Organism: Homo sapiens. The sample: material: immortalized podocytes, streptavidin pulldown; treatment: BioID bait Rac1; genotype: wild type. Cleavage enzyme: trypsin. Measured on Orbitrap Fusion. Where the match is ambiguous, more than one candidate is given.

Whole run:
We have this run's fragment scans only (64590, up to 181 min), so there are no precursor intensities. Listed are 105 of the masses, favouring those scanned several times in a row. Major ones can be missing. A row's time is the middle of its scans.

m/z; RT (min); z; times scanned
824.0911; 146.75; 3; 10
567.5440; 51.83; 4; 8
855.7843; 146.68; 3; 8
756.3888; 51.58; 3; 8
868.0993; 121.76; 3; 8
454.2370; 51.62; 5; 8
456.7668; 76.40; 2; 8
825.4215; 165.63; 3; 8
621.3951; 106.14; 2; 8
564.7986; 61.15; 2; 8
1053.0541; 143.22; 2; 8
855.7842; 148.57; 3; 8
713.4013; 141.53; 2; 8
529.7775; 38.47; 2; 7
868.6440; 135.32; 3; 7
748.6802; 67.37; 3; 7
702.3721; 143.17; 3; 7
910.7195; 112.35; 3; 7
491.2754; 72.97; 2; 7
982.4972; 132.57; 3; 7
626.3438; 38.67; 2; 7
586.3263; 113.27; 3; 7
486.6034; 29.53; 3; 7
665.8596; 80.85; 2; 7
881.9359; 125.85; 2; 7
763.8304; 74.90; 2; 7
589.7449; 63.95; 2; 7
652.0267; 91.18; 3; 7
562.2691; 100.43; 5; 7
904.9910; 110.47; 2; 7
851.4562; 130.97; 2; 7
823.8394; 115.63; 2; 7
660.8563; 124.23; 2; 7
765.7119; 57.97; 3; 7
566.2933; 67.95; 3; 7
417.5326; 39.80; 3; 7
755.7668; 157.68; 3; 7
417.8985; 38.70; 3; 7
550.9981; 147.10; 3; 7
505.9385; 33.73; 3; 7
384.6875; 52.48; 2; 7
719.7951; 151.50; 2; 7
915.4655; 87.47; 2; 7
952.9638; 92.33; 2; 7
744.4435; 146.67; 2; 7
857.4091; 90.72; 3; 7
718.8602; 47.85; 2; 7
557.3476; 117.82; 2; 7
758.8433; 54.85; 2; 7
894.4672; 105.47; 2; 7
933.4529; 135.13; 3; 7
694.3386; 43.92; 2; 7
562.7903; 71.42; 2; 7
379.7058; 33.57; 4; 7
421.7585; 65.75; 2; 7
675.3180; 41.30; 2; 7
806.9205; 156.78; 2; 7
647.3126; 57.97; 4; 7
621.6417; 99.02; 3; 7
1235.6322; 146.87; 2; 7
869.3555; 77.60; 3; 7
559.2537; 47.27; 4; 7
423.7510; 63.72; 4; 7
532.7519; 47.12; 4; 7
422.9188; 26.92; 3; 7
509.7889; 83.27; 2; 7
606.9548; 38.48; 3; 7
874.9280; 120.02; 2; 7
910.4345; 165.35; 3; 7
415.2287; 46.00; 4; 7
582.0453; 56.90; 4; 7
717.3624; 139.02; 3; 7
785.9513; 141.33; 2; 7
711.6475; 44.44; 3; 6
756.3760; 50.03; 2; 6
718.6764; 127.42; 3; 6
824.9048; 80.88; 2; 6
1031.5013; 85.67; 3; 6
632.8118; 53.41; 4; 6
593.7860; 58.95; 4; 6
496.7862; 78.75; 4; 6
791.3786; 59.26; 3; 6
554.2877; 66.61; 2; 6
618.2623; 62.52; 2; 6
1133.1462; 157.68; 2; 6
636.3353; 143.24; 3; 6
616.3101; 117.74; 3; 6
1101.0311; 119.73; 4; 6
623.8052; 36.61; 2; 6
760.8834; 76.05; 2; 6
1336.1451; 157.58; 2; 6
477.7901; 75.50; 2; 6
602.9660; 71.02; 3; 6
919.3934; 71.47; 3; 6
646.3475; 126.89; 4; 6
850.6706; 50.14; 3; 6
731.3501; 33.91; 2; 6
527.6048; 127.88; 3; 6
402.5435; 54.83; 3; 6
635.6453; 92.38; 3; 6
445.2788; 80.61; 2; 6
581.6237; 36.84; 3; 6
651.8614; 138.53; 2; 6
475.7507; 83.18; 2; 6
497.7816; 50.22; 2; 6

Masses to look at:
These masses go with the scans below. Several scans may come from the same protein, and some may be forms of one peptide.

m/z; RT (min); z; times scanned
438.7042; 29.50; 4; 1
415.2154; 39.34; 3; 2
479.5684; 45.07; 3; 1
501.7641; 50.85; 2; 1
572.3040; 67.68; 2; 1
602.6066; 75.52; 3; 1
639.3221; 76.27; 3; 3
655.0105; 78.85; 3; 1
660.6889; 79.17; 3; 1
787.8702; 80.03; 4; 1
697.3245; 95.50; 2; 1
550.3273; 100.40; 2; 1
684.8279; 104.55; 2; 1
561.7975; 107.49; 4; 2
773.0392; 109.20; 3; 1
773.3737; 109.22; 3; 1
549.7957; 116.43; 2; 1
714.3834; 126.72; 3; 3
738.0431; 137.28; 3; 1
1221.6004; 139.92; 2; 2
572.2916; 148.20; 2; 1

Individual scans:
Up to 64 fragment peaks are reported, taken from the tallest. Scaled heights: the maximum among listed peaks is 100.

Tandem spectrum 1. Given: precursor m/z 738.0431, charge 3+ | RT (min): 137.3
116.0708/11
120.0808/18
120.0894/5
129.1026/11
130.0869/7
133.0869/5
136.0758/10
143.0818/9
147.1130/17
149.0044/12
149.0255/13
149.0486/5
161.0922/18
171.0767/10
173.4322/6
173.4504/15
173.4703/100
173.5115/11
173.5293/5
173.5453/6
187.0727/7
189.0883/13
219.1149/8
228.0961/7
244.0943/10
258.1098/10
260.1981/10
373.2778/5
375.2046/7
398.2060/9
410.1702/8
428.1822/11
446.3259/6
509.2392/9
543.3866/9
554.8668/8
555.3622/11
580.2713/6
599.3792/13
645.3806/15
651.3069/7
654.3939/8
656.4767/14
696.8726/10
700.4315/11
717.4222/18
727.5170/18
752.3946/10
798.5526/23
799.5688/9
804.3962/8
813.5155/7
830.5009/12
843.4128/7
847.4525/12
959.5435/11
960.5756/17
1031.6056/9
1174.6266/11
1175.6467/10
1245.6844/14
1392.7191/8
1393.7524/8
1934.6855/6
Ranked matches:
- STGEAFVQFASQEIAEK[Carboxymethyl]ALK (unlikely, 35%)
Labelled peaks:
116.0708/11 = ?
120.0808/18 = imm F
120.0894/5 = ?
129.1026/11 = y1-18
130.0869/7 = y1-17
133.0869/5 = ?
136.0758/10 = ?
143.0818/9 = ?
147.1130/17 = y1
149.0044/12 = ?
149.0255/13 = ?
149.0486/5 = ?
161.0922/18 = a2
171.0767/10 = b2-18
173.4322/6 = ?
173.4504/15 = ?
173.4703/100 = ?
173.5115/11 = ?
173.5293/5 = ?
173.5453/6 = ?
187.0727/7 = ?
189.0883/13 = b2
219.1149/8 = ?
228.0961/7 = b3-18
244.0943/10 = ?
258.1098/10 = internal-GEA
260.1981/10 = y2
373.2778/5 = ?
375.2046/7 = internal-FVQ
398.2060/9 = ?
410.1702/8 = ?
428.1822/11 = b5-18
446.3259/6 = ?
509.2392/9 = ?
543.3866/9 = ?
554.8668/8 = ?
555.3622/11 = ?
580.2713/6 = ?
599.3792/13 = ?
645.3806/15 = ?
651.3069/7 = ?
654.3939/8 = ?
656.4767/14 = ?
696.8726/10 = y12^2
700.4315/11 = ?
717.4222/18 = y6
727.5170/18 = ?
752.3946/10 = y13-17^2
798.5526/23 = ?
799.5688/9 = ?
804.3962/8 = ?
813.5155/7 = ?
830.5009/12 = y7
843.4128/7 = ?
847.4525/12 = ?
959.5435/11 = y8
960.5756/17 = ?
1031.6056/9 = ?
1174.6266/11 = y10
1175.6467/10 = ?
1245.6844/14 = y11
1392.7191/8 = y12
1393.7524/8 = ?
1934.6855/6 = ?

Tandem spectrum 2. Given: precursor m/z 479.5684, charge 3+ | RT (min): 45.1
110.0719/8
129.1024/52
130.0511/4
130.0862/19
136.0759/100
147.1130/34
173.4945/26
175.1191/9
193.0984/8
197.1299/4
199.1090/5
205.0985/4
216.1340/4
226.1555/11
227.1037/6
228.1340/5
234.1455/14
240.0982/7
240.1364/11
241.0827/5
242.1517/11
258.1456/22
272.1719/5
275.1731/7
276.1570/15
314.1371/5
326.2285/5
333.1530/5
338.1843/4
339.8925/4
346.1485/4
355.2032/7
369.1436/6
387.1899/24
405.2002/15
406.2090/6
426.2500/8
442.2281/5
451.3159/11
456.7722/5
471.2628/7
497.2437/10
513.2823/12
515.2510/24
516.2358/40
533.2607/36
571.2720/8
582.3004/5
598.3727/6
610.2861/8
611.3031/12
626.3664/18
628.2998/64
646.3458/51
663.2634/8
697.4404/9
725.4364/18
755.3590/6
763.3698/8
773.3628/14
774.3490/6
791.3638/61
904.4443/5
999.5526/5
Ranked matches:
- KPESEGYLQEEK (confident, 99%)
Labelled peaks:
110.0719/8 = ?
129.1024/52 = y1-18
130.0511/4 = ?
130.0862/19 = y1-17
136.0759/100 = imm Y
147.1130/34 = y1
173.4945/26 = ?
175.1191/9 = ?
193.0984/8 = ?
197.1299/4 = ?
199.1090/5 = internal-PE-28
205.0985/4 = ?
216.1340/4 = ?
226.1555/11 = b2
227.1037/6 = internal-PE
228.1340/5 = ?
234.1455/14 = ?
240.0982/7 = ?
240.1364/11 = ?
241.0827/5 = ?
242.1517/11 = internal-LQ
258.1456/22 = y2-18
272.1719/5 = ?
275.1731/7 = ?
276.1570/15 = y2
314.1371/5 = internal-PES
326.2285/5 = ?
333.1530/5 = ?
338.1843/4 = ?
339.8925/4 = ?
346.1485/4 = ?
355.2032/7 = b3
369.1436/6 = ?
387.1899/24 = y3-18
405.2002/15 = y3
406.2090/6 = ?
426.2500/8 = ?
442.2281/5 = b4
451.3159/11 = ?
456.7722/5 = ?
471.2628/7 = ?
497.2437/10 = ?
513.2823/12 = ?
515.2510/24 = y4-18
516.2358/40 = y4-17
533.2607/36 = y4
571.2720/8 = b5
582.3004/5 = ?
598.3727/6 = ?
610.2861/8 = b6-18
611.3031/12 = ?
626.3664/18 = ?
628.2998/64 = b6
646.3458/51 = y5
663.2634/8 = internal-PESEGY
697.4404/9 = ?
725.4364/18 = ?
755.3590/6 = ?
763.3698/8 = a7
773.3628/14 = b7-18
774.3490/6 = b7-17
791.3638/61 = b7
904.4443/5 = b8
999.5526/5 = ?

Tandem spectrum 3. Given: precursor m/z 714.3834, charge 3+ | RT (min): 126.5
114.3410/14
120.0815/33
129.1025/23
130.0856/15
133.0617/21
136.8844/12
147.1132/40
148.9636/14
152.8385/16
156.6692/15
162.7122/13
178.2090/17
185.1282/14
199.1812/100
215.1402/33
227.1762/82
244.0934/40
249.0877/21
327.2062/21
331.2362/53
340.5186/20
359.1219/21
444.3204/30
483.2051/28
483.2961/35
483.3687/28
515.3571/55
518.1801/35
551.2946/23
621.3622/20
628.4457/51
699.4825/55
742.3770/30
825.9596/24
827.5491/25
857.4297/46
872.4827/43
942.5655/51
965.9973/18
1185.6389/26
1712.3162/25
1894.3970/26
Ranked matches:
- IIITGDEDVDQDQALALAIK (confident, 99%)
Labelled peaks:
114.3410/14 = ?
120.0815/33 = ?
129.1025/23 = y1-18
130.0856/15 = y1-17
133.0617/21 = ?
136.8844/12 = ?
147.1132/40 = y1
148.9636/14 = ?
152.8385/16 = ?
156.6692/15 = ?
162.7122/13 = ?
178.2090/17 = ?
185.1282/14 = internal-AL
199.1812/100 = a2
215.1402/33 = internal-IT
227.1762/82 = b2
244.0934/40 = internal-DQ
249.0877/21 = ?
327.2062/21 = ?
331.2362/53 = y3
340.5186/20 = ?
359.1219/21 = internal-DQD
444.3204/30 = y4
483.2051/28 = ?
483.2961/35 = ?
483.3687/28 = ?
515.3571/55 = y5
518.1801/35 = ?
551.2946/23 = ?
621.3622/20 = ?
628.4457/51 = y6
699.4825/55 = y7
742.3770/30 = ?
825.9596/24 = ?
827.5491/25 = y8
857.4297/46 = b8
872.4827/43 = ?
942.5655/51 = y9
965.9973/18 = ?
1185.6389/26 = ?
1712.3162/25 = ?
1894.3970/26 = ?

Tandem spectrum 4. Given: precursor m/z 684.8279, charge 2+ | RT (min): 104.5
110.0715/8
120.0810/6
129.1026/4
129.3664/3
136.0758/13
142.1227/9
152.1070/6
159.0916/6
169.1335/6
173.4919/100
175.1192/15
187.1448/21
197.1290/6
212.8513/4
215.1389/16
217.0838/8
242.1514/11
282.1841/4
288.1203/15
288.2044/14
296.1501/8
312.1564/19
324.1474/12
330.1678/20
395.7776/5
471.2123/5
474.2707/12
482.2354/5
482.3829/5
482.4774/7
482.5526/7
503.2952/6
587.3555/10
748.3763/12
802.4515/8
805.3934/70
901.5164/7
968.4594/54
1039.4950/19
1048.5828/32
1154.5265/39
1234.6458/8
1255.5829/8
Ranked matches:
- LTDAYGC[Carboxymethyl]LGELR (confident, 99%)
Labelled peaks:
110.0715/8 = ?
120.0810/6 = ?
129.1026/4 = ?
129.3664/3 = ?
136.0758/13 = imm Y
142.1227/9 = ?
152.1070/6 = ?
159.0916/6 = ?
169.1335/6 = ?
173.4919/100 = ?
175.1192/15 = y1
187.1448/21 = a2
197.1290/6 = b2-18
212.8513/4 = ?
215.1389/16 = b2
217.0838/8 = internal-TD
242.1514/11 = ?
282.1841/4 = ?
288.1203/15 = internal-TDA
288.2044/14 = y2
296.1501/8 = ?
312.1564/19 = b3-18
324.1474/12 = ?
330.1678/20 = b3
395.7776/5 = ?
471.2123/5 = ?
474.2707/12 = y4
482.2354/5 = ?
482.3829/5 = ?
482.4774/7 = ?
482.5526/7 = ?
503.2952/6 = ?
587.3555/10 = y5
748.3763/12 = y6
802.4515/8 = ?
805.3934/70 = y7
901.5164/7 = ?
968.4594/54 = y8
1039.4950/19 = y9
1048.5828/32 = ?
1154.5265/39 = y10
1234.6458/8 = ?
1255.5829/8 = y11

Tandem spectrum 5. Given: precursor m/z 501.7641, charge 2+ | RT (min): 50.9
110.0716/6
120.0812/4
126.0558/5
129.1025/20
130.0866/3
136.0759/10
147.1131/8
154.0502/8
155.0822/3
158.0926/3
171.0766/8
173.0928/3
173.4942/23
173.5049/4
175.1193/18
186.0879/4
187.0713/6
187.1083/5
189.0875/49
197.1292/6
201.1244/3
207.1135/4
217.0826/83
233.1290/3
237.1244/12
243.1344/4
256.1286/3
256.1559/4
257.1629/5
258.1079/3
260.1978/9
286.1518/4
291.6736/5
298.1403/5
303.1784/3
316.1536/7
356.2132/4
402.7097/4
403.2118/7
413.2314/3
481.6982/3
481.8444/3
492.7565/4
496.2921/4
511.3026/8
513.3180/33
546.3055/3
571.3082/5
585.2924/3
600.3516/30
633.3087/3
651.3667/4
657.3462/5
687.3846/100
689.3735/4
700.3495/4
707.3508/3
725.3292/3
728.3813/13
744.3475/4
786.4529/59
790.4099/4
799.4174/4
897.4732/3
Ranked matches:
- SEVSSPIQR (confident, 99%)
Labelled peaks:
110.0716/6 = ?
120.0812/4 = ?
126.0558/5 = ?
129.1025/20 = ?
130.0866/3 = ?
136.0759/10 = ?
147.1131/8 = ?
154.0502/8 = ?
155.0822/3 = ?
158.0926/3 = y1-17
171.0766/8 = ?
173.0928/3 = ?
173.4942/23 = ?
173.5049/4 = ?
175.1193/18 = y1
186.0879/4 = ?
187.0713/6 = ?
187.1083/5 = internal-VS
189.0875/49 = a2
197.1292/6 = ?
201.1244/3 = ?
207.1135/4 = ?
217.0826/83 = b2
233.1290/3 = ?
237.1244/12 = ?
243.1344/4 = ?
256.1286/3 = ?
256.1559/4 = ?
257.1629/5 = y4^2
258.1079/3 = ?
260.1978/9 = ?
286.1518/4 = y2-17
291.6736/5 = y5-18^2
298.1403/5 = b3-18
303.1784/3 = y2
316.1536/7 = b3
356.2132/4 = ?
402.7097/4 = ?
403.2118/7 = ?
413.2314/3 = ?
481.6982/3 = ?
481.8444/3 = ?
492.7565/4 = precursor-18^2
496.2921/4 = y4-17
511.3026/8 = ?
513.3180/33 = y4
546.3055/3 = ?
571.3082/5 = ?
585.2924/3 = ?
600.3516/30 = y5
633.3087/3 = ?
651.3667/4 = ?
657.3462/5 = ?
687.3846/100 = y6
689.3735/4 = ?
700.3495/4 = b7
707.3508/3 = ?
725.3292/3 = ?
728.3813/13 = ?
744.3475/4 = ?
786.4529/59 = y7
790.4099/4 = ?
799.4174/4 = ?
897.4732/3 = y8-18

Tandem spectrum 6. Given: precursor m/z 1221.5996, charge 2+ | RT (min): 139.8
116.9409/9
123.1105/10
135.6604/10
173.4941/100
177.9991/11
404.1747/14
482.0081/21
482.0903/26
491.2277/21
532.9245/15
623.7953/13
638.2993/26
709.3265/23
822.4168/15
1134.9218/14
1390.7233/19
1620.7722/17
Ranked matches:
- [Gln->pyro-Glu]-QLHEFAITEPLVTFQGETENR (probable, 90%)
Labelled peaks:
116.9409/9 = ?
123.1105/10 = ?
135.6604/10 = ?
173.4941/100 = ?
177.9991/11 = ?
404.1747/14 = ?
482.0081/21 = ?
482.0903/26 = ?
491.2277/21 = b4
532.9245/15 = ?
623.7953/13 = ?
638.2993/26 = b5
709.3265/23 = b6
822.4168/15 = b7
1134.9218/14 = ?
1390.7233/19 = y12
1620.7722/17 = y14

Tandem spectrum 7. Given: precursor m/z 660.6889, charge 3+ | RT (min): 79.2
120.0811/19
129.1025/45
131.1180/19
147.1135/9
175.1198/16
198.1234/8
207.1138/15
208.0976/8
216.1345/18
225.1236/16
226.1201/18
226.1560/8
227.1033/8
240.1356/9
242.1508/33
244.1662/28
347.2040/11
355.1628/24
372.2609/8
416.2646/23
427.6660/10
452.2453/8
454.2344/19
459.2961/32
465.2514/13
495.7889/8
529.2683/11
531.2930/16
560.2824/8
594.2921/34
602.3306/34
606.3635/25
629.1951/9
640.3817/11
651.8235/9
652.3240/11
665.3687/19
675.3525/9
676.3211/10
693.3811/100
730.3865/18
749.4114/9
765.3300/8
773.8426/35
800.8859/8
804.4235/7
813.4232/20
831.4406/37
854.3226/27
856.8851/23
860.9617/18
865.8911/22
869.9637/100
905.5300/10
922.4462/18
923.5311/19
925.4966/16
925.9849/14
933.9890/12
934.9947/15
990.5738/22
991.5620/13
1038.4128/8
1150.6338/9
Ranked matches:
- LQLERPVSPETQADLQR (confident, 99%)
Labelled peaks:
120.0811/19 = ?
129.1025/45 = ?
131.1180/19 = ?
147.1135/9 = ?
175.1198/16 = y1
198.1234/8 = ?
207.1138/15 = ?
208.0976/8 = ?
216.1345/18 = ?
225.1236/16 = b2-17
226.1201/18 = ?
226.1560/8 = ?
227.1033/8 = ?
240.1356/9 = ?
242.1508/33 = b2
244.1662/28 = ?
347.2040/11 = ?
355.1628/24 = ?
372.2609/8 = ?
416.2646/23 = y3
427.6660/10 = ?
452.2453/8 = ?
454.2344/19 = ?
459.2961/32 = ?
465.2514/13 = ?
495.7889/8 = ?
529.2683/11 = y9^2
531.2930/16 = y4
560.2824/8 = ?
594.2921/34 = ?
602.3306/34 = y5
606.3635/25 = ?
629.1951/9 = ?
640.3817/11 = b5
651.8235/9 = ?
652.3240/11 = ?
665.3687/19 = ?
675.3525/9 = ?
676.3211/10 = ?
693.3811/100 = ?
730.3865/18 = y6
749.4114/9 = ?
765.3300/8 = ?
773.8426/35 = ?
800.8859/8 = ?
804.4235/7 = y14-18^2
813.4232/20 = y14^2
831.4406/37 = y7
854.3226/27 = ?
856.8851/23 = ?
860.9617/18 = y15-18^2
865.8911/22 = ?
869.9637/100 = y15^2
905.5300/10 = b8-18
922.4462/18 = ?
923.5311/19 = b8
925.4966/16 = ?
925.9849/14 = ?
933.9890/12 = y16^2
934.9947/15 = ?
990.5738/22 = ?
991.5620/13 = ?
1038.4128/8 = ?
1150.6338/9 = ?

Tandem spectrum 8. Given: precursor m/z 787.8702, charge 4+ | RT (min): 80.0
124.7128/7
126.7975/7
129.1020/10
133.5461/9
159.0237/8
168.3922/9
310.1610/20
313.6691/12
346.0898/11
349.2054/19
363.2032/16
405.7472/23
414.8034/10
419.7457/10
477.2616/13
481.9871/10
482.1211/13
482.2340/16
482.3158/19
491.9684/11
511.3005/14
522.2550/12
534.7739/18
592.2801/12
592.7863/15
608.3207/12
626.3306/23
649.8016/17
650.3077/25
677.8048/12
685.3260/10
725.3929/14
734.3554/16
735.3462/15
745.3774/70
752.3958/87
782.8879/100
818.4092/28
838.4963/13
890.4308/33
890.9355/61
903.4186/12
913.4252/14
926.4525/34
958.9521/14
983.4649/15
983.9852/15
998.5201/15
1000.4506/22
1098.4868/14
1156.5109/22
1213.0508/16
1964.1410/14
Ranked matches:
- RKPEDVLDDDDAGSAPLK[Biotin]SSGQHQNDK (probable, 90%)
Labelled peaks:
124.7128/7 = ?
126.7975/7 = ?
129.1020/10 = y1-18
133.5461/9 = ?
159.0237/8 = ?
168.3922/9 = ?
310.1610/20 = ?
313.6691/12 = b5^2
346.0898/11 = internal-DDD
349.2054/19 = ?
363.2032/16 = b6^2
405.7472/23 = ?
414.8034/10 = ?
419.7457/10 = b7^2
477.2616/13 = b8^2
481.9871/10 = ?
482.1211/13 = ?
482.2340/16 = ?
482.3158/19 = ?
491.9684/11 = ?
511.3005/14 = b4
522.2550/12 = y12^3
534.7739/18 = b9^2
592.2801/12 = b10^2
592.7863/15 = b10^2 13C
608.3207/12 = b5-18
626.3306/23 = b5
649.8016/17 = b11^2
650.3077/25 = b11^2 13C
677.8048/12 = y10^2
685.3260/10 = b12^2
725.3929/14 = b6
734.3554/16 = y11^2
735.3462/15 = ?
745.3774/70 = ?
752.3958/87 = ?
782.8879/100 = y12^2
818.4092/28 = y13^2
838.4963/13 = b7
890.4308/33 = y15^2
890.9355/61 = y15^2 13C
903.4186/12 = ?
913.4252/14 = y8
926.4525/34 = ?
958.9521/14 = ?
983.4649/15 = y17^2
983.9852/15 = ?
998.5201/15 = ?
1000.4506/22 = y9
1098.4868/14 = y19^2
1156.5109/22 = ?
1213.0508/16 = ?
1964.1410/14 = ?

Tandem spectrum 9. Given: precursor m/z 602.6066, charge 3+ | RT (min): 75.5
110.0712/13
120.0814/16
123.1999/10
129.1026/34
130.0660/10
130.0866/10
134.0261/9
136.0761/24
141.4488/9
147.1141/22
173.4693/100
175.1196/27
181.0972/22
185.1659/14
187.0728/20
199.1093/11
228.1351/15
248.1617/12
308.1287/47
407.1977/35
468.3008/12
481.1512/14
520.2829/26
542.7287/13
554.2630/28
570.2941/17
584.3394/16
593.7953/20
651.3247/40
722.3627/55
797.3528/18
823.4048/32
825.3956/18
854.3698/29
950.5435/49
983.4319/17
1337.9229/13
Ranked matches:
- SSEHINEGETAMLVC[Carboxymethyl]K (confident, 99%)
Labelled peaks:
110.0712/13 = imm H
120.0814/16 = ?
123.1999/10 = ?
129.1026/34 = y1-18
130.0660/10 = ?
130.0866/10 = y1-17
134.0261/9 = ?
136.0761/24 = ?
141.4488/9 = ?
147.1141/22 = y1
173.4693/100 = ?
175.1196/27 = ?
181.0972/22 = ?
185.1659/14 = ?
187.0728/20 = internal-EG
199.1093/11 = ?
228.1351/15 = internal-IN
248.1617/12 = ?
308.1287/47 = y2
407.1977/35 = y3
468.3008/12 = ?
481.1512/14 = ?
520.2829/26 = y4
542.7287/13 = b10^2
554.2630/28 = b5
570.2941/17 = ?
584.3394/16 = ?
593.7953/20 = ?
651.3247/40 = y5
722.3627/55 = y6
797.3528/18 = b7
823.4048/32 = y7
825.3956/18 = ?
854.3698/29 = b8
950.5435/49 = ?
983.4319/17 = ?
1337.9229/13 = ?

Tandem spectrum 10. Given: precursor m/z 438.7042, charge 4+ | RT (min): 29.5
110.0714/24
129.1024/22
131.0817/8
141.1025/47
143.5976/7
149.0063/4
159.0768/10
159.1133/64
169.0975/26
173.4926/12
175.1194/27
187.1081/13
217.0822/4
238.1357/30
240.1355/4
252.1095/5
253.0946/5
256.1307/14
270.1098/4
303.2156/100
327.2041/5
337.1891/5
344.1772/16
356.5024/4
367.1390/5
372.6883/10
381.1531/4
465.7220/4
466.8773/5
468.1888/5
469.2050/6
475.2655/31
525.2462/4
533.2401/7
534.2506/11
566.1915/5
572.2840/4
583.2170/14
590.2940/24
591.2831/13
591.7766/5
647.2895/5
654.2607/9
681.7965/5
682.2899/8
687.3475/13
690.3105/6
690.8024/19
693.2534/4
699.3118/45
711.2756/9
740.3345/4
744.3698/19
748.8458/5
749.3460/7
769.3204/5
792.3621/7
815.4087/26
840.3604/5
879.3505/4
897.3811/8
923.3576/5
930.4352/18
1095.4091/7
Ranked matches:
- PASVSENHDAGPDGDKR (confident, 99%)
Labelled peaks:
110.0714/24 = imm H
129.1024/22 = ?
131.0817/8 = internal-AS-28
141.1025/47 = a2
143.5976/7 = y2-17^2
149.0063/4 = ?
159.0768/10 = internal-AS
159.1133/64 = internal-SV-28
169.0975/26 = b2
173.4926/12 = ?
175.1194/27 = y1
187.1081/13 = internal-SV
217.0822/4 = internal-SE
238.1357/30 = y4^2
240.1355/4 = ?
252.1095/5 = internal-NH
253.0946/5 = internal-HD
256.1307/14 = b3
270.1098/4 = internal-GPD
303.2156/100 = y2
327.2041/5 = ?
337.1891/5 = b4-18
344.1772/16 = y6^2
356.5024/4 = y10^3
367.1390/5 = internal-NHD
372.6883/10 = y7^2
381.1531/4 = internal-ENH
465.7220/4 = y9^2
466.8773/5 = ?
468.1888/5 = internal-SENH
469.2050/6 = b9^2
475.2655/31 = y4
525.2462/4 = y10-18^2
533.2401/7 = b11^2
534.2506/11 = y10^2
566.1915/5 = ?
572.2840/4 = y5-18
583.2170/14 = ?
590.2940/24 = y5
591.2831/13 = ?
591.7766/5 = ?
647.2895/5 = ?
654.2607/9 = ?
681.7965/5 = ?
682.2899/8 = ?
687.3475/13 = y6
690.3105/6 = y13-18^2
690.8024/19 = y13-17^2
693.2534/4 = ?
699.3118/45 = y13^2
711.2756/9 = ?
740.3345/4 = y14-17^2
744.3698/19 = y7
748.8458/5 = y14^2
749.3460/7 = y14^2 13C
769.3204/5 = ?
792.3621/7 = y15^2
815.4087/26 = y8
840.3604/5 = ?
879.3505/4 = ?
897.3811/8 = ?
923.3576/5 = ?
930.4352/18 = y9
1095.4091/7 = ?

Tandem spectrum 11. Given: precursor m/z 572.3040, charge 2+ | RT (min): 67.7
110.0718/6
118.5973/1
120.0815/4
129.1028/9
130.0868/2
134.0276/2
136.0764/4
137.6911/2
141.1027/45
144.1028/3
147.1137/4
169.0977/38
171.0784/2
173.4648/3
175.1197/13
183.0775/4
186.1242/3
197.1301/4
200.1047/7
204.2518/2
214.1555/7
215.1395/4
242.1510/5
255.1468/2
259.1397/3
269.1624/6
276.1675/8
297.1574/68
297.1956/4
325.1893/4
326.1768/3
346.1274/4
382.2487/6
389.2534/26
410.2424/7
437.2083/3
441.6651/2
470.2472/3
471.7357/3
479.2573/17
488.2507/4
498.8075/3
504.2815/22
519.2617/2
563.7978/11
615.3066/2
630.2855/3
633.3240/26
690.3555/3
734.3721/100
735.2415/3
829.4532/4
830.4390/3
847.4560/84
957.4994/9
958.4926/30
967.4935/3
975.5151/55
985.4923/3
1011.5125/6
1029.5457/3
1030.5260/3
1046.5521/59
Ranked matches:
- PAQLTEDITR (confident, 99%)
Labelled peaks:
110.0718/6 = ?
118.5973/1 = ?
120.0815/4 = ?
129.1028/9 = ?
130.0868/2 = ?
134.0276/2 = ?
136.0764/4 = ?
137.6911/2 = ?
141.1027/45 = a2
144.1028/3 = ?
147.1137/4 = ?
169.0977/38 = b2
171.0784/2 = ?
173.4648/3 = ?
175.1197/13 = y1
183.0775/4 = ?
186.1242/3 = ?
197.1301/4 = internal-LT-18
200.1047/7 = internal-AQ
204.2518/2 = ?
214.1555/7 = internal-QL-28
215.1395/4 = internal-LT
242.1510/5 = internal-QL
255.1468/2 = ?
259.1397/3 = y2-17
269.1624/6 = a3
276.1675/8 = y2
297.1574/68 = b3
297.1956/4 = ?
325.1893/4 = ?
326.1768/3 = ?
346.1274/4 = internal-TED
382.2487/6 = a4
389.2534/26 = y3
410.2424/7 = b4
437.2083/3 = ?
441.6651/2 = ?
470.2472/3 = ?
471.7357/3 = ?
479.2573/17 = y8-18^2
488.2507/4 = ?
498.8075/3 = ?
504.2815/22 = y4
519.2617/2 = ?
563.7978/11 = precursor-17^2
615.3066/2 = y5-18
630.2855/3 = ?
633.3240/26 = y5
690.3555/3 = ?
734.3721/100 = y6
735.2415/3 = ?
829.4532/4 = y7-18
830.4390/3 = ?
847.4560/84 = y7
957.4994/9 = y8-18
958.4926/30 = y8-17
967.4935/3 = ?
975.5151/55 = y8
985.4923/3 = ?
1011.5125/6 = ?
1029.5457/3 = ?
1030.5260/3 = ?
1046.5521/59 = y9

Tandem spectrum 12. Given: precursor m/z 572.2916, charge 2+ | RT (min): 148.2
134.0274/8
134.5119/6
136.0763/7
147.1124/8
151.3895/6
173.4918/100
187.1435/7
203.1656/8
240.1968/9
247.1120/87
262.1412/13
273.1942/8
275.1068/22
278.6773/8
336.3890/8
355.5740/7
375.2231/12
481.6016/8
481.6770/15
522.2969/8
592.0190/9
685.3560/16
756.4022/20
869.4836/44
Ranked matches:
- C[Carboxymethyl]LLAYFLDK (confident, 99%)
Labelled peaks:
134.0274/8 = a1
134.5119/6 = ?
136.0763/7 = imm Y
147.1124/8 = y1
151.3895/6 = ?
173.4918/100 = ?
187.1435/7 = ?
203.1656/8 = ?
240.1968/9 = ?
247.1120/87 = a2
262.1412/13 = y2
273.1942/8 = ?
275.1068/22 = b2
278.6773/8 = ?
336.3890/8 = ?
355.5740/7 = ?
375.2231/12 = y3
481.6016/8 = ?
481.6770/15 = ?
522.2969/8 = y4
592.0190/9 = ?
685.3560/16 = y5
756.4022/20 = y6
869.4836/44 = y7

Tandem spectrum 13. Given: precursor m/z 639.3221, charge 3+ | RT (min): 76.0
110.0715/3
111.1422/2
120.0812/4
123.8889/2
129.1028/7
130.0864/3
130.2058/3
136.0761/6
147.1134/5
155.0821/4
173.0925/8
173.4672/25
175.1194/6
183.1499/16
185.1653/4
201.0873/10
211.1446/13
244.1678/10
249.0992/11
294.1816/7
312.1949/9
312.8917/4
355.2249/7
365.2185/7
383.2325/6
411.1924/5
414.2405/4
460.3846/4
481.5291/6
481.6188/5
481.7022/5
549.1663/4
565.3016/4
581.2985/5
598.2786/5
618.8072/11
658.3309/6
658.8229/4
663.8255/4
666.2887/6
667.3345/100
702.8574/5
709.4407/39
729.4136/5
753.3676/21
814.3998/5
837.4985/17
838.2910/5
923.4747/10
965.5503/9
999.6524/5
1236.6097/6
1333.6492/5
Ranked matches:
- AEPLTAPPTN[Deamidated]GLPHTQDR (probable, 85%)
Labelled peaks:
110.0715/3 = imm H
111.1422/2 = ?
120.0812/4 = ?
123.8889/2 = ?
129.1028/7 = ?
130.0864/3 = ?
130.2058/3 = ?
136.0761/6 = ?
147.1134/5 = ?
155.0821/4 = ?
173.0925/8 = a2
173.4672/25 = ?
175.1194/6 = y1
183.1499/16 = internal-PL-28
185.1653/4 = ?
201.0873/10 = b2
211.1446/13 = internal-PL
244.1678/10 = ?
249.0992/11 = ?
294.1816/7 = internal-PLT-18
312.1949/9 = internal-PLT
312.8917/4 = ?
355.2249/7 = ?
365.2185/7 = ?
383.2325/6 = internal-PLTA
411.1924/5 = internal-PPTN[Deamidated]
414.2405/4 = ?
460.3846/4 = ?
481.5291/6 = ?
481.6188/5 = ?
481.7022/5 = ?
549.1663/4 = ?
565.3016/4 = b6-18
581.2985/5 = internal-PPTN[Deamidated]GL
598.2786/5 = ?
618.8072/11 = y11^2
658.3309/6 = y12-18^2
658.8229/4 = y12-17^2
663.8255/4 = ?
666.2887/6 = ?
667.3345/100 = y12^2
702.8574/5 = y13^2
709.4407/39 = ?
729.4136/5 = ?
753.3676/21 = y6
814.3998/5 = ?
837.4985/17 = ?
838.2910/5 = ?
923.4747/10 = y8
965.5503/9 = ?
999.6524/5 = ?
1236.6097/6 = y11
1333.6492/5 = y12

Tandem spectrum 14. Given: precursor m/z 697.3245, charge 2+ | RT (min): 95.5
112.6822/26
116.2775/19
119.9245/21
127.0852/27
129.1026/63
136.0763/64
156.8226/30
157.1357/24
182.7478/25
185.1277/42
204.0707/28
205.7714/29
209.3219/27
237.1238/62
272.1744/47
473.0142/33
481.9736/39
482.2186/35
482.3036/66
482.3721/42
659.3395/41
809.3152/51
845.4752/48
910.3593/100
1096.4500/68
Ranked matches:
- IAIWTTEC[Carboxymethyl]ENR (probable, 90%)
Labelled peaks:
112.6822/26 = ?
116.2775/19 = ?
119.9245/21 = ?
127.0852/27 = ?
129.1026/63 = ?
136.0763/64 = ?
156.8226/30 = ?
157.1357/24 = a2
182.7478/25 = ?
185.1277/42 = b2
204.0707/28 = ?
205.7714/29 = ?
209.3219/27 = ?
237.1238/62 = ?
272.1744/47 = ?
473.0142/33 = ?
481.9736/39 = ?
482.2186/35 = ?
482.3036/66 = ?
482.3721/42 = ?
659.3395/41 = ?
809.3152/51 = y6
845.4752/48 = ?
910.3593/100 = y7
1096.4500/68 = y8

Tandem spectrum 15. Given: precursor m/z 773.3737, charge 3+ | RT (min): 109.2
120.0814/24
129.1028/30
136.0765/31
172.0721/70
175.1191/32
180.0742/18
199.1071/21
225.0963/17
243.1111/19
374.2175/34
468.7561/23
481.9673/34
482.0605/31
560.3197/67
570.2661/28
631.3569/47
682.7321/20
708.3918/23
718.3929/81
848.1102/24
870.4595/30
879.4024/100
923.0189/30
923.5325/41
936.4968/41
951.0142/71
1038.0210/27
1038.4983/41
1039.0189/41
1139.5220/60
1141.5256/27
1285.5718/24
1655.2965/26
Ranked matches:
- GNAPVQVHFLDPYC[Carboxymethyl]SASVAGAR via the M+1 peak (probable, 90%)
Labelled peaks:
120.0814/24 = imm F
129.1028/30 = ?
136.0765/31 = imm Y
172.0721/70 = b2
175.1191/32 = y1
180.0742/18 = ?
199.1071/21 = ?
225.0963/17 = b3-18
243.1111/19 = b3
374.2175/34 = y4
468.7561/23 = ?
481.9673/34 = ?
482.0605/31 = ?
560.3197/67 = y6
570.2661/28 = y11^2
631.3569/47 = y7
682.7321/20 = ?
708.3918/23 = internal-PVQVHF
718.3929/81 = y8
848.1102/24 = ?
870.4595/30 = ?
879.4024/100 = y9
923.0189/30 = ?
923.5325/41 = ?
936.4968/41 = ?
951.0142/71 = ?
1038.0210/27 = y19^2
1038.4983/41 = ?
1039.0189/41 = ?
1139.5220/60 = y11
1141.5256/27 = ?
1285.5718/24 = ?
1655.2965/26 = ?

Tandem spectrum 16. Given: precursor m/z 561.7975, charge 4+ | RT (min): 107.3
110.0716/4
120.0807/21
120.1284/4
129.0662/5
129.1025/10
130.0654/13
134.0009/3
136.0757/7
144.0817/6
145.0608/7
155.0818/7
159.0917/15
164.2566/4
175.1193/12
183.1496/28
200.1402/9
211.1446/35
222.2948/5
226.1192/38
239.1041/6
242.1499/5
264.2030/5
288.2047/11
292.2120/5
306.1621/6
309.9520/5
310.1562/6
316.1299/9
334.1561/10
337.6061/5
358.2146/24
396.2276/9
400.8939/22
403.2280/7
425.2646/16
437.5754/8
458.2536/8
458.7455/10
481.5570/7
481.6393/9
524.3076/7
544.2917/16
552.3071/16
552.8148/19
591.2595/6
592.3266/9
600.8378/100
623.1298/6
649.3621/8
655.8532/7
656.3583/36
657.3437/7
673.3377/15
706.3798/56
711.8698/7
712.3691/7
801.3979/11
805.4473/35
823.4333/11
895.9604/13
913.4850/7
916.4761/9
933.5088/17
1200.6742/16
Ranked matches:
- GSVPLFWEQPGLQVGSHHLR (confident, 99%)
Labelled peaks:
110.0716/4 = imm H
120.0807/21 = imm F
120.1284/4 = ?
129.0662/5 = ?
129.1025/10 = ?
130.0654/13 = ?
134.0009/3 = ?
136.0757/7 = ?
144.0817/6 = ?
145.0608/7 = b2
155.0818/7 = internal-PG
159.0917/15 = imm W
164.2566/4 = ?
175.1193/12 = y1
183.1496/28 = internal-PL-28
200.1402/9 = ?
211.1446/35 = internal-PL
222.2948/5 = ?
226.1192/38 = b3-18
239.1041/6 = ?
242.1499/5 = internal-LQ
264.2030/5 = ?
288.2047/11 = y2
292.2120/5 = ?
306.1621/6 = internal-FW-28
309.9520/5 = ?
310.1562/6 = ?
316.1299/9 = internal-WE
334.1561/10 = internal-FW
337.6061/5 = ?
358.2146/24 = internal-PLF
396.2276/9 = internal-QPGL
400.8939/22 = y11^3
403.2280/7 = y7^2
425.2646/16 = y3
437.5754/8 = ?
458.2536/8 = y8-18^2
458.7455/10 = y8-17^2
481.5570/7 = ?
481.6393/9 = ?
524.3076/7 = ?
544.2917/16 = internal-PLFW
552.3071/16 = y10^2
552.8148/19 = ?
591.2595/6 = internal-FWEQ
592.3266/9 = y11-17^2
600.8378/100 = y11^2
623.1298/6 = ?
649.3621/8 = y5
655.8532/7 = ?
656.3583/36 = y12-17^2
657.3437/7 = ?
673.3377/15 = internal-PLFWE
706.3798/56 = y6
711.8698/7 = ?
712.3691/7 = ?
801.3979/11 = internal-PLFWEQ
805.4473/35 = y7
823.4333/11 = ?
895.9604/13 = y15^2
913.4850/7 = ?
916.4761/9 = y8-17
933.5088/17 = y8
1200.6742/16 = y11

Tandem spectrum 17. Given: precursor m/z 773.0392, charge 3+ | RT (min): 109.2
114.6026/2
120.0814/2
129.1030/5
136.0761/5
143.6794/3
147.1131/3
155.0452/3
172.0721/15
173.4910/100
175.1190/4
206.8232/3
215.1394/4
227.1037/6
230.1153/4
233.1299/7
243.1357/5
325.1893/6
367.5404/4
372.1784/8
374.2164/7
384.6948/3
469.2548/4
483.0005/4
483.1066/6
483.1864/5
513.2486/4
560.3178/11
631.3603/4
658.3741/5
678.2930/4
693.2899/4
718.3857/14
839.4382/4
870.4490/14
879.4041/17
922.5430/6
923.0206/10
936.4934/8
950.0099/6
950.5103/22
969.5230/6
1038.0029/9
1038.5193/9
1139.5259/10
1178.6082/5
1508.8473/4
Ranked matches:
- GNAPVQVHFLDPYC[Carboxymethyl]SASVAGAR (probable, 90%)
Labelled peaks:
114.6026/2 = ?
120.0814/2 = imm F
129.1030/5 = ?
136.0761/5 = imm Y
143.6794/3 = ?
147.1131/3 = ?
155.0452/3 = b2-17
172.0721/15 = b2
173.4910/100 = ?
175.1190/4 = y1
206.8232/3 = ?
215.1394/4 = ?
227.1037/6 = ?
230.1153/4 = ?
233.1299/7 = ?
243.1357/5 = ?
325.1893/6 = internal-PVQ
367.5404/4 = ?
372.1784/8 = ?
374.2164/7 = y4
384.6948/3 = ?
469.2548/4 = ?
483.0005/4 = ?
483.1066/6 = ?
483.1864/5 = ?
513.2486/4 = internal-HFLD
560.3178/11 = y6
631.3603/4 = y7
658.3741/5 = ?
678.2930/4 = ?
693.2899/4 = ?
718.3857/14 = y8
839.4382/4 = ?
870.4490/14 = ?
879.4041/17 = y9
922.5430/6 = ?
923.0206/10 = ?
936.4934/8 = ?
950.0099/6 = ?
950.5103/22 = ?
969.5230/6 = ?
1038.0029/9 = y19^2
1038.5193/9 = ?
1139.5259/10 = y11
1178.6082/5 = b11
1508.8473/4 = ?

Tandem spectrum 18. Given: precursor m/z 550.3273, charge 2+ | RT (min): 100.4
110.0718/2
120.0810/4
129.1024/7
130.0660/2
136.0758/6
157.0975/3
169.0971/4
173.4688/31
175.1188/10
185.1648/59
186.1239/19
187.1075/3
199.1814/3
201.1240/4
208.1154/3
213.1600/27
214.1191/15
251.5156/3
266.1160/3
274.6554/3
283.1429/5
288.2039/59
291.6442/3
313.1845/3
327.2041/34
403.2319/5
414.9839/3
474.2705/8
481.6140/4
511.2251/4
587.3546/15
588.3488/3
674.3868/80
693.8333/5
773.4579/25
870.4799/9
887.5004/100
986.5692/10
Ranked matches:
- IVNVSLADLR (confident, 99%)
Labelled peaks:
110.0718/2 = ?
120.0810/4 = ?
129.1024/7 = ?
130.0660/2 = ?
136.0758/6 = ?
157.0975/3 = ?
169.0971/4 = internal-VS-18
173.4688/31 = ?
175.1188/10 = y1
185.1648/59 = a2
186.1239/19 = internal-VN-28
187.1075/3 = internal-VS
199.1814/3 = ?
201.1240/4 = internal-SL
208.1154/3 = ?
213.1600/27 = b2
214.1191/15 = internal-VN
251.5156/3 = ?
266.1160/3 = ?
274.6554/3 = ?
283.1429/5 = ?
288.2039/59 = y2
291.6442/3 = ?
313.1845/3 = ?
327.2041/34 = b3
403.2319/5 = y3
414.9839/3 = ?
474.2705/8 = y4
481.6140/4 = ?
511.2251/4 = ?
587.3546/15 = y5
588.3488/3 = ?
674.3868/80 = y6
693.8333/5 = ?
773.4579/25 = y7
870.4799/9 = y8-17
887.5004/100 = y8
986.5692/10 = y9

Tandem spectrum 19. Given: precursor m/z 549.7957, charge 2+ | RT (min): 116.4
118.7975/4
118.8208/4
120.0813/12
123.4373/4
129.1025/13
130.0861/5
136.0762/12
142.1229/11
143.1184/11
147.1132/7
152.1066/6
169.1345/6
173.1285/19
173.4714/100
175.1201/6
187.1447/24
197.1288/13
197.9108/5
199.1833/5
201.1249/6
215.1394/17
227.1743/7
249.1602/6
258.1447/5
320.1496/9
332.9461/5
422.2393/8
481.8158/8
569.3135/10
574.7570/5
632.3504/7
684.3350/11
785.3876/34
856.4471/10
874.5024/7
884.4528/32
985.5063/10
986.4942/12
Ranked matches:
- LTVTDFFQK (confident, 99%)
Labelled peaks:
118.7975/4 = ?
118.8208/4 = ?
120.0813/12 = imm F
123.4373/4 = ?
129.1025/13 = y1-18
130.0861/5 = y1-17
136.0762/12 = ?
142.1229/11 = ?
143.1184/11 = ?
147.1132/7 = y1
152.1066/6 = ?
169.1345/6 = ?
173.1285/19 = ?
173.4714/100 = ?
175.1201/6 = ?
187.1447/24 = a2
197.1288/13 = b2-18
197.9108/5 = ?
199.1833/5 = ?
201.1249/6 = ?
215.1394/17 = b2
227.1743/7 = ?
249.1602/6 = ?
258.1447/5 = y2-17
320.1496/9 = ?
332.9461/5 = ?
422.2393/8 = y3
481.8158/8 = ?
569.3135/10 = y4
574.7570/5 = ?
632.3504/7 = ?
684.3350/11 = y5
785.3876/34 = y6
856.4471/10 = ?
874.5024/7 = ?
884.4528/32 = y7
985.5063/10 = y8
986.4942/12 = ?

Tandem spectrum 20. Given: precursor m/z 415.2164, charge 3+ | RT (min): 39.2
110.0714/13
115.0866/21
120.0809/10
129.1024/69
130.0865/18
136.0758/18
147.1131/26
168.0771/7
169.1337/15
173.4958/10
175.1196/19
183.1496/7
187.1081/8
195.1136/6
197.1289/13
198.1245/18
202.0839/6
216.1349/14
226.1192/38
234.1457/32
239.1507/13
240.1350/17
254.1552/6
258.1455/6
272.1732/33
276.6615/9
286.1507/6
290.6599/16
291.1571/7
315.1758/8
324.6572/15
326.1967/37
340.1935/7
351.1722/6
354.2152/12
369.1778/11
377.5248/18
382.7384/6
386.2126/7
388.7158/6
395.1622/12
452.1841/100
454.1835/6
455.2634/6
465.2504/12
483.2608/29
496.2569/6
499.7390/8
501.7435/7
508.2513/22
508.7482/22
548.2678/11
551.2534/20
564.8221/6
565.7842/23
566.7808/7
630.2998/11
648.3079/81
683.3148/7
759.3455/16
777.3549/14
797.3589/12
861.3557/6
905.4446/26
Ranked matches:
- LPQKEPVGC[Carboxymethyl]SK (confident, 99%)
Labelled peaks:
110.0714/13 = ?
115.0866/21 = ?
120.0809/10 = ?
129.1024/69 = y1-18
130.0865/18 = y1-17
136.0758/18 = ?
147.1131/26 = y1
168.0771/7 = ?
169.1337/15 = internal-PV-28
173.4958/10 = ?
175.1196/19 = ?
183.1496/7 = a2
187.1081/8 = ?
195.1136/6 = ?
197.1289/13 = internal-PV
198.1245/18 = internal-PQ-28
202.0839/6 = ?
216.1349/14 = y2-18
226.1192/38 = internal-PQ
234.1457/32 = y2
239.1507/13 = ?
240.1350/17 = internal-KE-18
254.1552/6 = ?
258.1455/6 = internal-KE
272.1732/33 = ?
276.6615/9 = ?
286.1507/6 = ?
290.6599/16 = ?
291.1571/7 = ?
315.1758/8 = ?
324.6572/15 = y6^2
326.1967/37 = ?
340.1935/7 = ?
351.1722/6 = ?
354.2152/12 = internal-PQK
369.1778/11 = ?
377.5248/18 = y10^3
382.7384/6 = ?
386.2126/7 = ?
388.7158/6 = ?
395.1622/12 = y3
452.1841/100 = y4
454.1835/6 = ?
455.2634/6 = ?
465.2504/12 = ?
483.2608/29 = internal-PQKE
496.2569/6 = ?
499.7390/8 = ?
501.7435/7 = ?
508.2513/22 = y9-18^2
508.7482/22 = y9-17^2
548.2678/11 = ?
551.2534/20 = y5
564.8221/6 = ?
565.7842/23 = y10^2
566.7808/7 = ?
630.2998/11 = y6-18
648.3079/81 = y6
683.3148/7 = ?
759.3455/16 = y7-18
777.3549/14 = y7
797.3589/12 = ?
861.3557/6 = ?
905.4446/26 = y8

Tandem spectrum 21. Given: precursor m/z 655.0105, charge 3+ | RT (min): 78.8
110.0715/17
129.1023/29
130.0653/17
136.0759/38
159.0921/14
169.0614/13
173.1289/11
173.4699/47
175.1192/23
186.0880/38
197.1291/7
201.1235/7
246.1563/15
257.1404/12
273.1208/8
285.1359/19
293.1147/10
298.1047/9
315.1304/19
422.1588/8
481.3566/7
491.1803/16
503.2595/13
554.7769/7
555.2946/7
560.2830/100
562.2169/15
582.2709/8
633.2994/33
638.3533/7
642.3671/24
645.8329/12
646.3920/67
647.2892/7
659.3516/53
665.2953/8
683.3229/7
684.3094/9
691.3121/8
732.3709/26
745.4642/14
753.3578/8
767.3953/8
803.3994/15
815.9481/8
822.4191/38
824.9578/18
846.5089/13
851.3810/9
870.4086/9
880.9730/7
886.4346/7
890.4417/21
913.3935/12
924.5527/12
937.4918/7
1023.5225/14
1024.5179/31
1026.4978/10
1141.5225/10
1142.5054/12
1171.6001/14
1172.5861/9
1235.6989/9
Ranked matches:
- ANEPVKTETM[Oxidation]TVSSLAIR (probable, 90%)
Labelled peaks:
110.0715/17 = ?
129.1023/29 = ?
130.0653/17 = ?
136.0759/38 = ?
159.0921/14 = ?
169.0614/13 = b2-17
173.1289/11 = ?
173.4699/47 = ?
175.1192/23 = y1
186.0880/38 = b2
197.1291/7 = ?
201.1235/7 = ?
246.1563/15 = ?
257.1404/12 = ?
273.1208/8 = ?
285.1359/19 = ?
293.1147/10 = ?
298.1047/9 = b3-17
315.1304/19 = b3
422.1588/8 = ?
481.3566/7 = ?
491.1803/16 = ?
503.2595/13 = ?
554.7769/7 = ?
555.2946/7 = ?
560.2830/100 = ?
562.2169/15 = ?
582.2709/8 = ?
633.2994/33 = ?
638.3533/7 = ?
642.3671/24 = ?
645.8329/12 = ?
646.3920/67 = y6
647.2892/7 = ?
659.3516/53 = ?
665.2953/8 = ?
683.3229/7 = ?
684.3094/9 = ?
691.3121/8 = ?
732.3709/26 = ?
745.4642/14 = y7
753.3578/8 = ?
767.3953/8 = ?
803.3994/15 = ?
815.9481/8 = y15-18^2
822.4191/38 = ?
824.9578/18 = y15^2
846.5089/13 = y8
851.3810/9 = ?
870.4086/9 = ?
880.9730/7 = y16-17^2
886.4346/7 = b17-17^2
890.4417/21 = ?
913.3935/12 = ?
924.5527/12 = ?
937.4918/7 = y17-18^2
1023.5225/14 = ?
1024.5179/31 = ?
1026.4978/10 = ?
1141.5225/10 = ?
1142.5054/12 = ?
1171.6001/14 = ?
1172.5861/9 = ?
1235.6989/9 = ?
Another precursor seems to contribute: NAHSATTWSGQYVGGAEAR/3 at m/z 654.97, with y2 (246.1563); y5 (503.2595); y6 (560.2830); y7 (659.3516); y8 (822.4191)

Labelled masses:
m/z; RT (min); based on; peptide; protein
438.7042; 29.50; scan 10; PASVSENHDAGPDGDKR; EPB41L1
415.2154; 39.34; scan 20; LPQKEPVGC[Carboxymethyl]SK; NHSL3
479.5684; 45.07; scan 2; KPESEGYLQEEK; CEP55
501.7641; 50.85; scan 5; SEVSSPIQR; PLEKHA5
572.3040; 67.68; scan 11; PAQLTEDITR; EPB41L1 (or a close relative)
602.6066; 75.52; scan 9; SSEHINEGETAMLVC[Carboxymethyl]K; BSG
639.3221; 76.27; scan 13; AEPLTAPPTN[Deamidated]GLPHTQDR; NHSL3
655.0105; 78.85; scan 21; ANEPVKTETM[Oxidation]TVSSLAIR; a variant or close relative of EPB41L1
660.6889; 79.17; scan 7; LQLERPVSPETQADLQR; NHSL3
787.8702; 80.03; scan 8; RKPEDVLDDDDAGSAPLK[Biotin]SSGQHQNDK; BSG
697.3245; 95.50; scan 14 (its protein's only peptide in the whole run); IAIWTTEC[Carboxymethyl]ENR; EIF4E (rests on one peptide)
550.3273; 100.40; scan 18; IVNVSLADLR; PLEKHA5
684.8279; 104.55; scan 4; LTDAYGC[Carboxymethyl]LGELR; SYNJ2
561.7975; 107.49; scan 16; GSVPLFWEQPGLQVGSHHLR; SYNJ2
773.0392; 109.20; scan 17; GNAPVQVHFLDPYC[Carboxymethyl]SASVAGAR; RHPN2
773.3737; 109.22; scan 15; GNAPVQVHFLDPYC[Carboxymethyl]SASVAGAR via the M+1 peak; RHPN2
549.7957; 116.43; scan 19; LTVTDFFQK; RHPN2
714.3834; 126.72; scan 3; IIITGDEDVDQDQALALAIK; EPB41L1
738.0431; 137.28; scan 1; STGEAFVQFASQEIAEK[Carboxymethyl]ALK (only a guess); HNRNPH1 (or a close relative), if the peptide is right
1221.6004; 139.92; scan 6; [Gln->pyro-Glu]-QLHEFAITEPLVTFQGETENR; CEP55
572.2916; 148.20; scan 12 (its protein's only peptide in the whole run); C[Carboxymethyl]LLAYFLDK; PFKFB1 (or a close relative) (rests on one peptide)

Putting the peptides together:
- Scans 2 and 6: 2 peptides of Centrosomal protein of 55 kDa (CEP55, Q53EZ4). These scans cover residues 222-233 and 399-419 of its 464 residues.
- Scans 3, 10, 11 and 21: 4 peptides of Band 4.1-like protein 1 (EPB41L1, Q9H4G0) or of its close relatives.
- Scans 4 and 16: 2 peptides of Synaptojanin-2 (SYNJ2, O15056). These scans cover residues 57-68 and 253-272 of its 1496 residues.
- Scans 5 and 18: 2 peptides of Pleckstrin homology domain-containing family A member 5 (PLEKHA5, Q9HAU0). These scans cover residues 378-387 and 564-572 of its 1116 residues.
- Scans 7, 13 and 20: 3 peptides of NHS-like protein 3 (NHSL3, Q9P206). These scans cover residues 796-806, 922-938 and 985-1002 of its 1035 residues.
- Scans 8 and 9: 2 peptides of Basigin (BSG, P35613). These scans cover residues 228-243 and 349-375 of its 385 residues.
- Scans 15, 17 and 19: 2 peptides of Rhophilin-2 (RHPN2, Q8IUC4). These scans cover residues 490-498 and 532-553 of its 686 residues.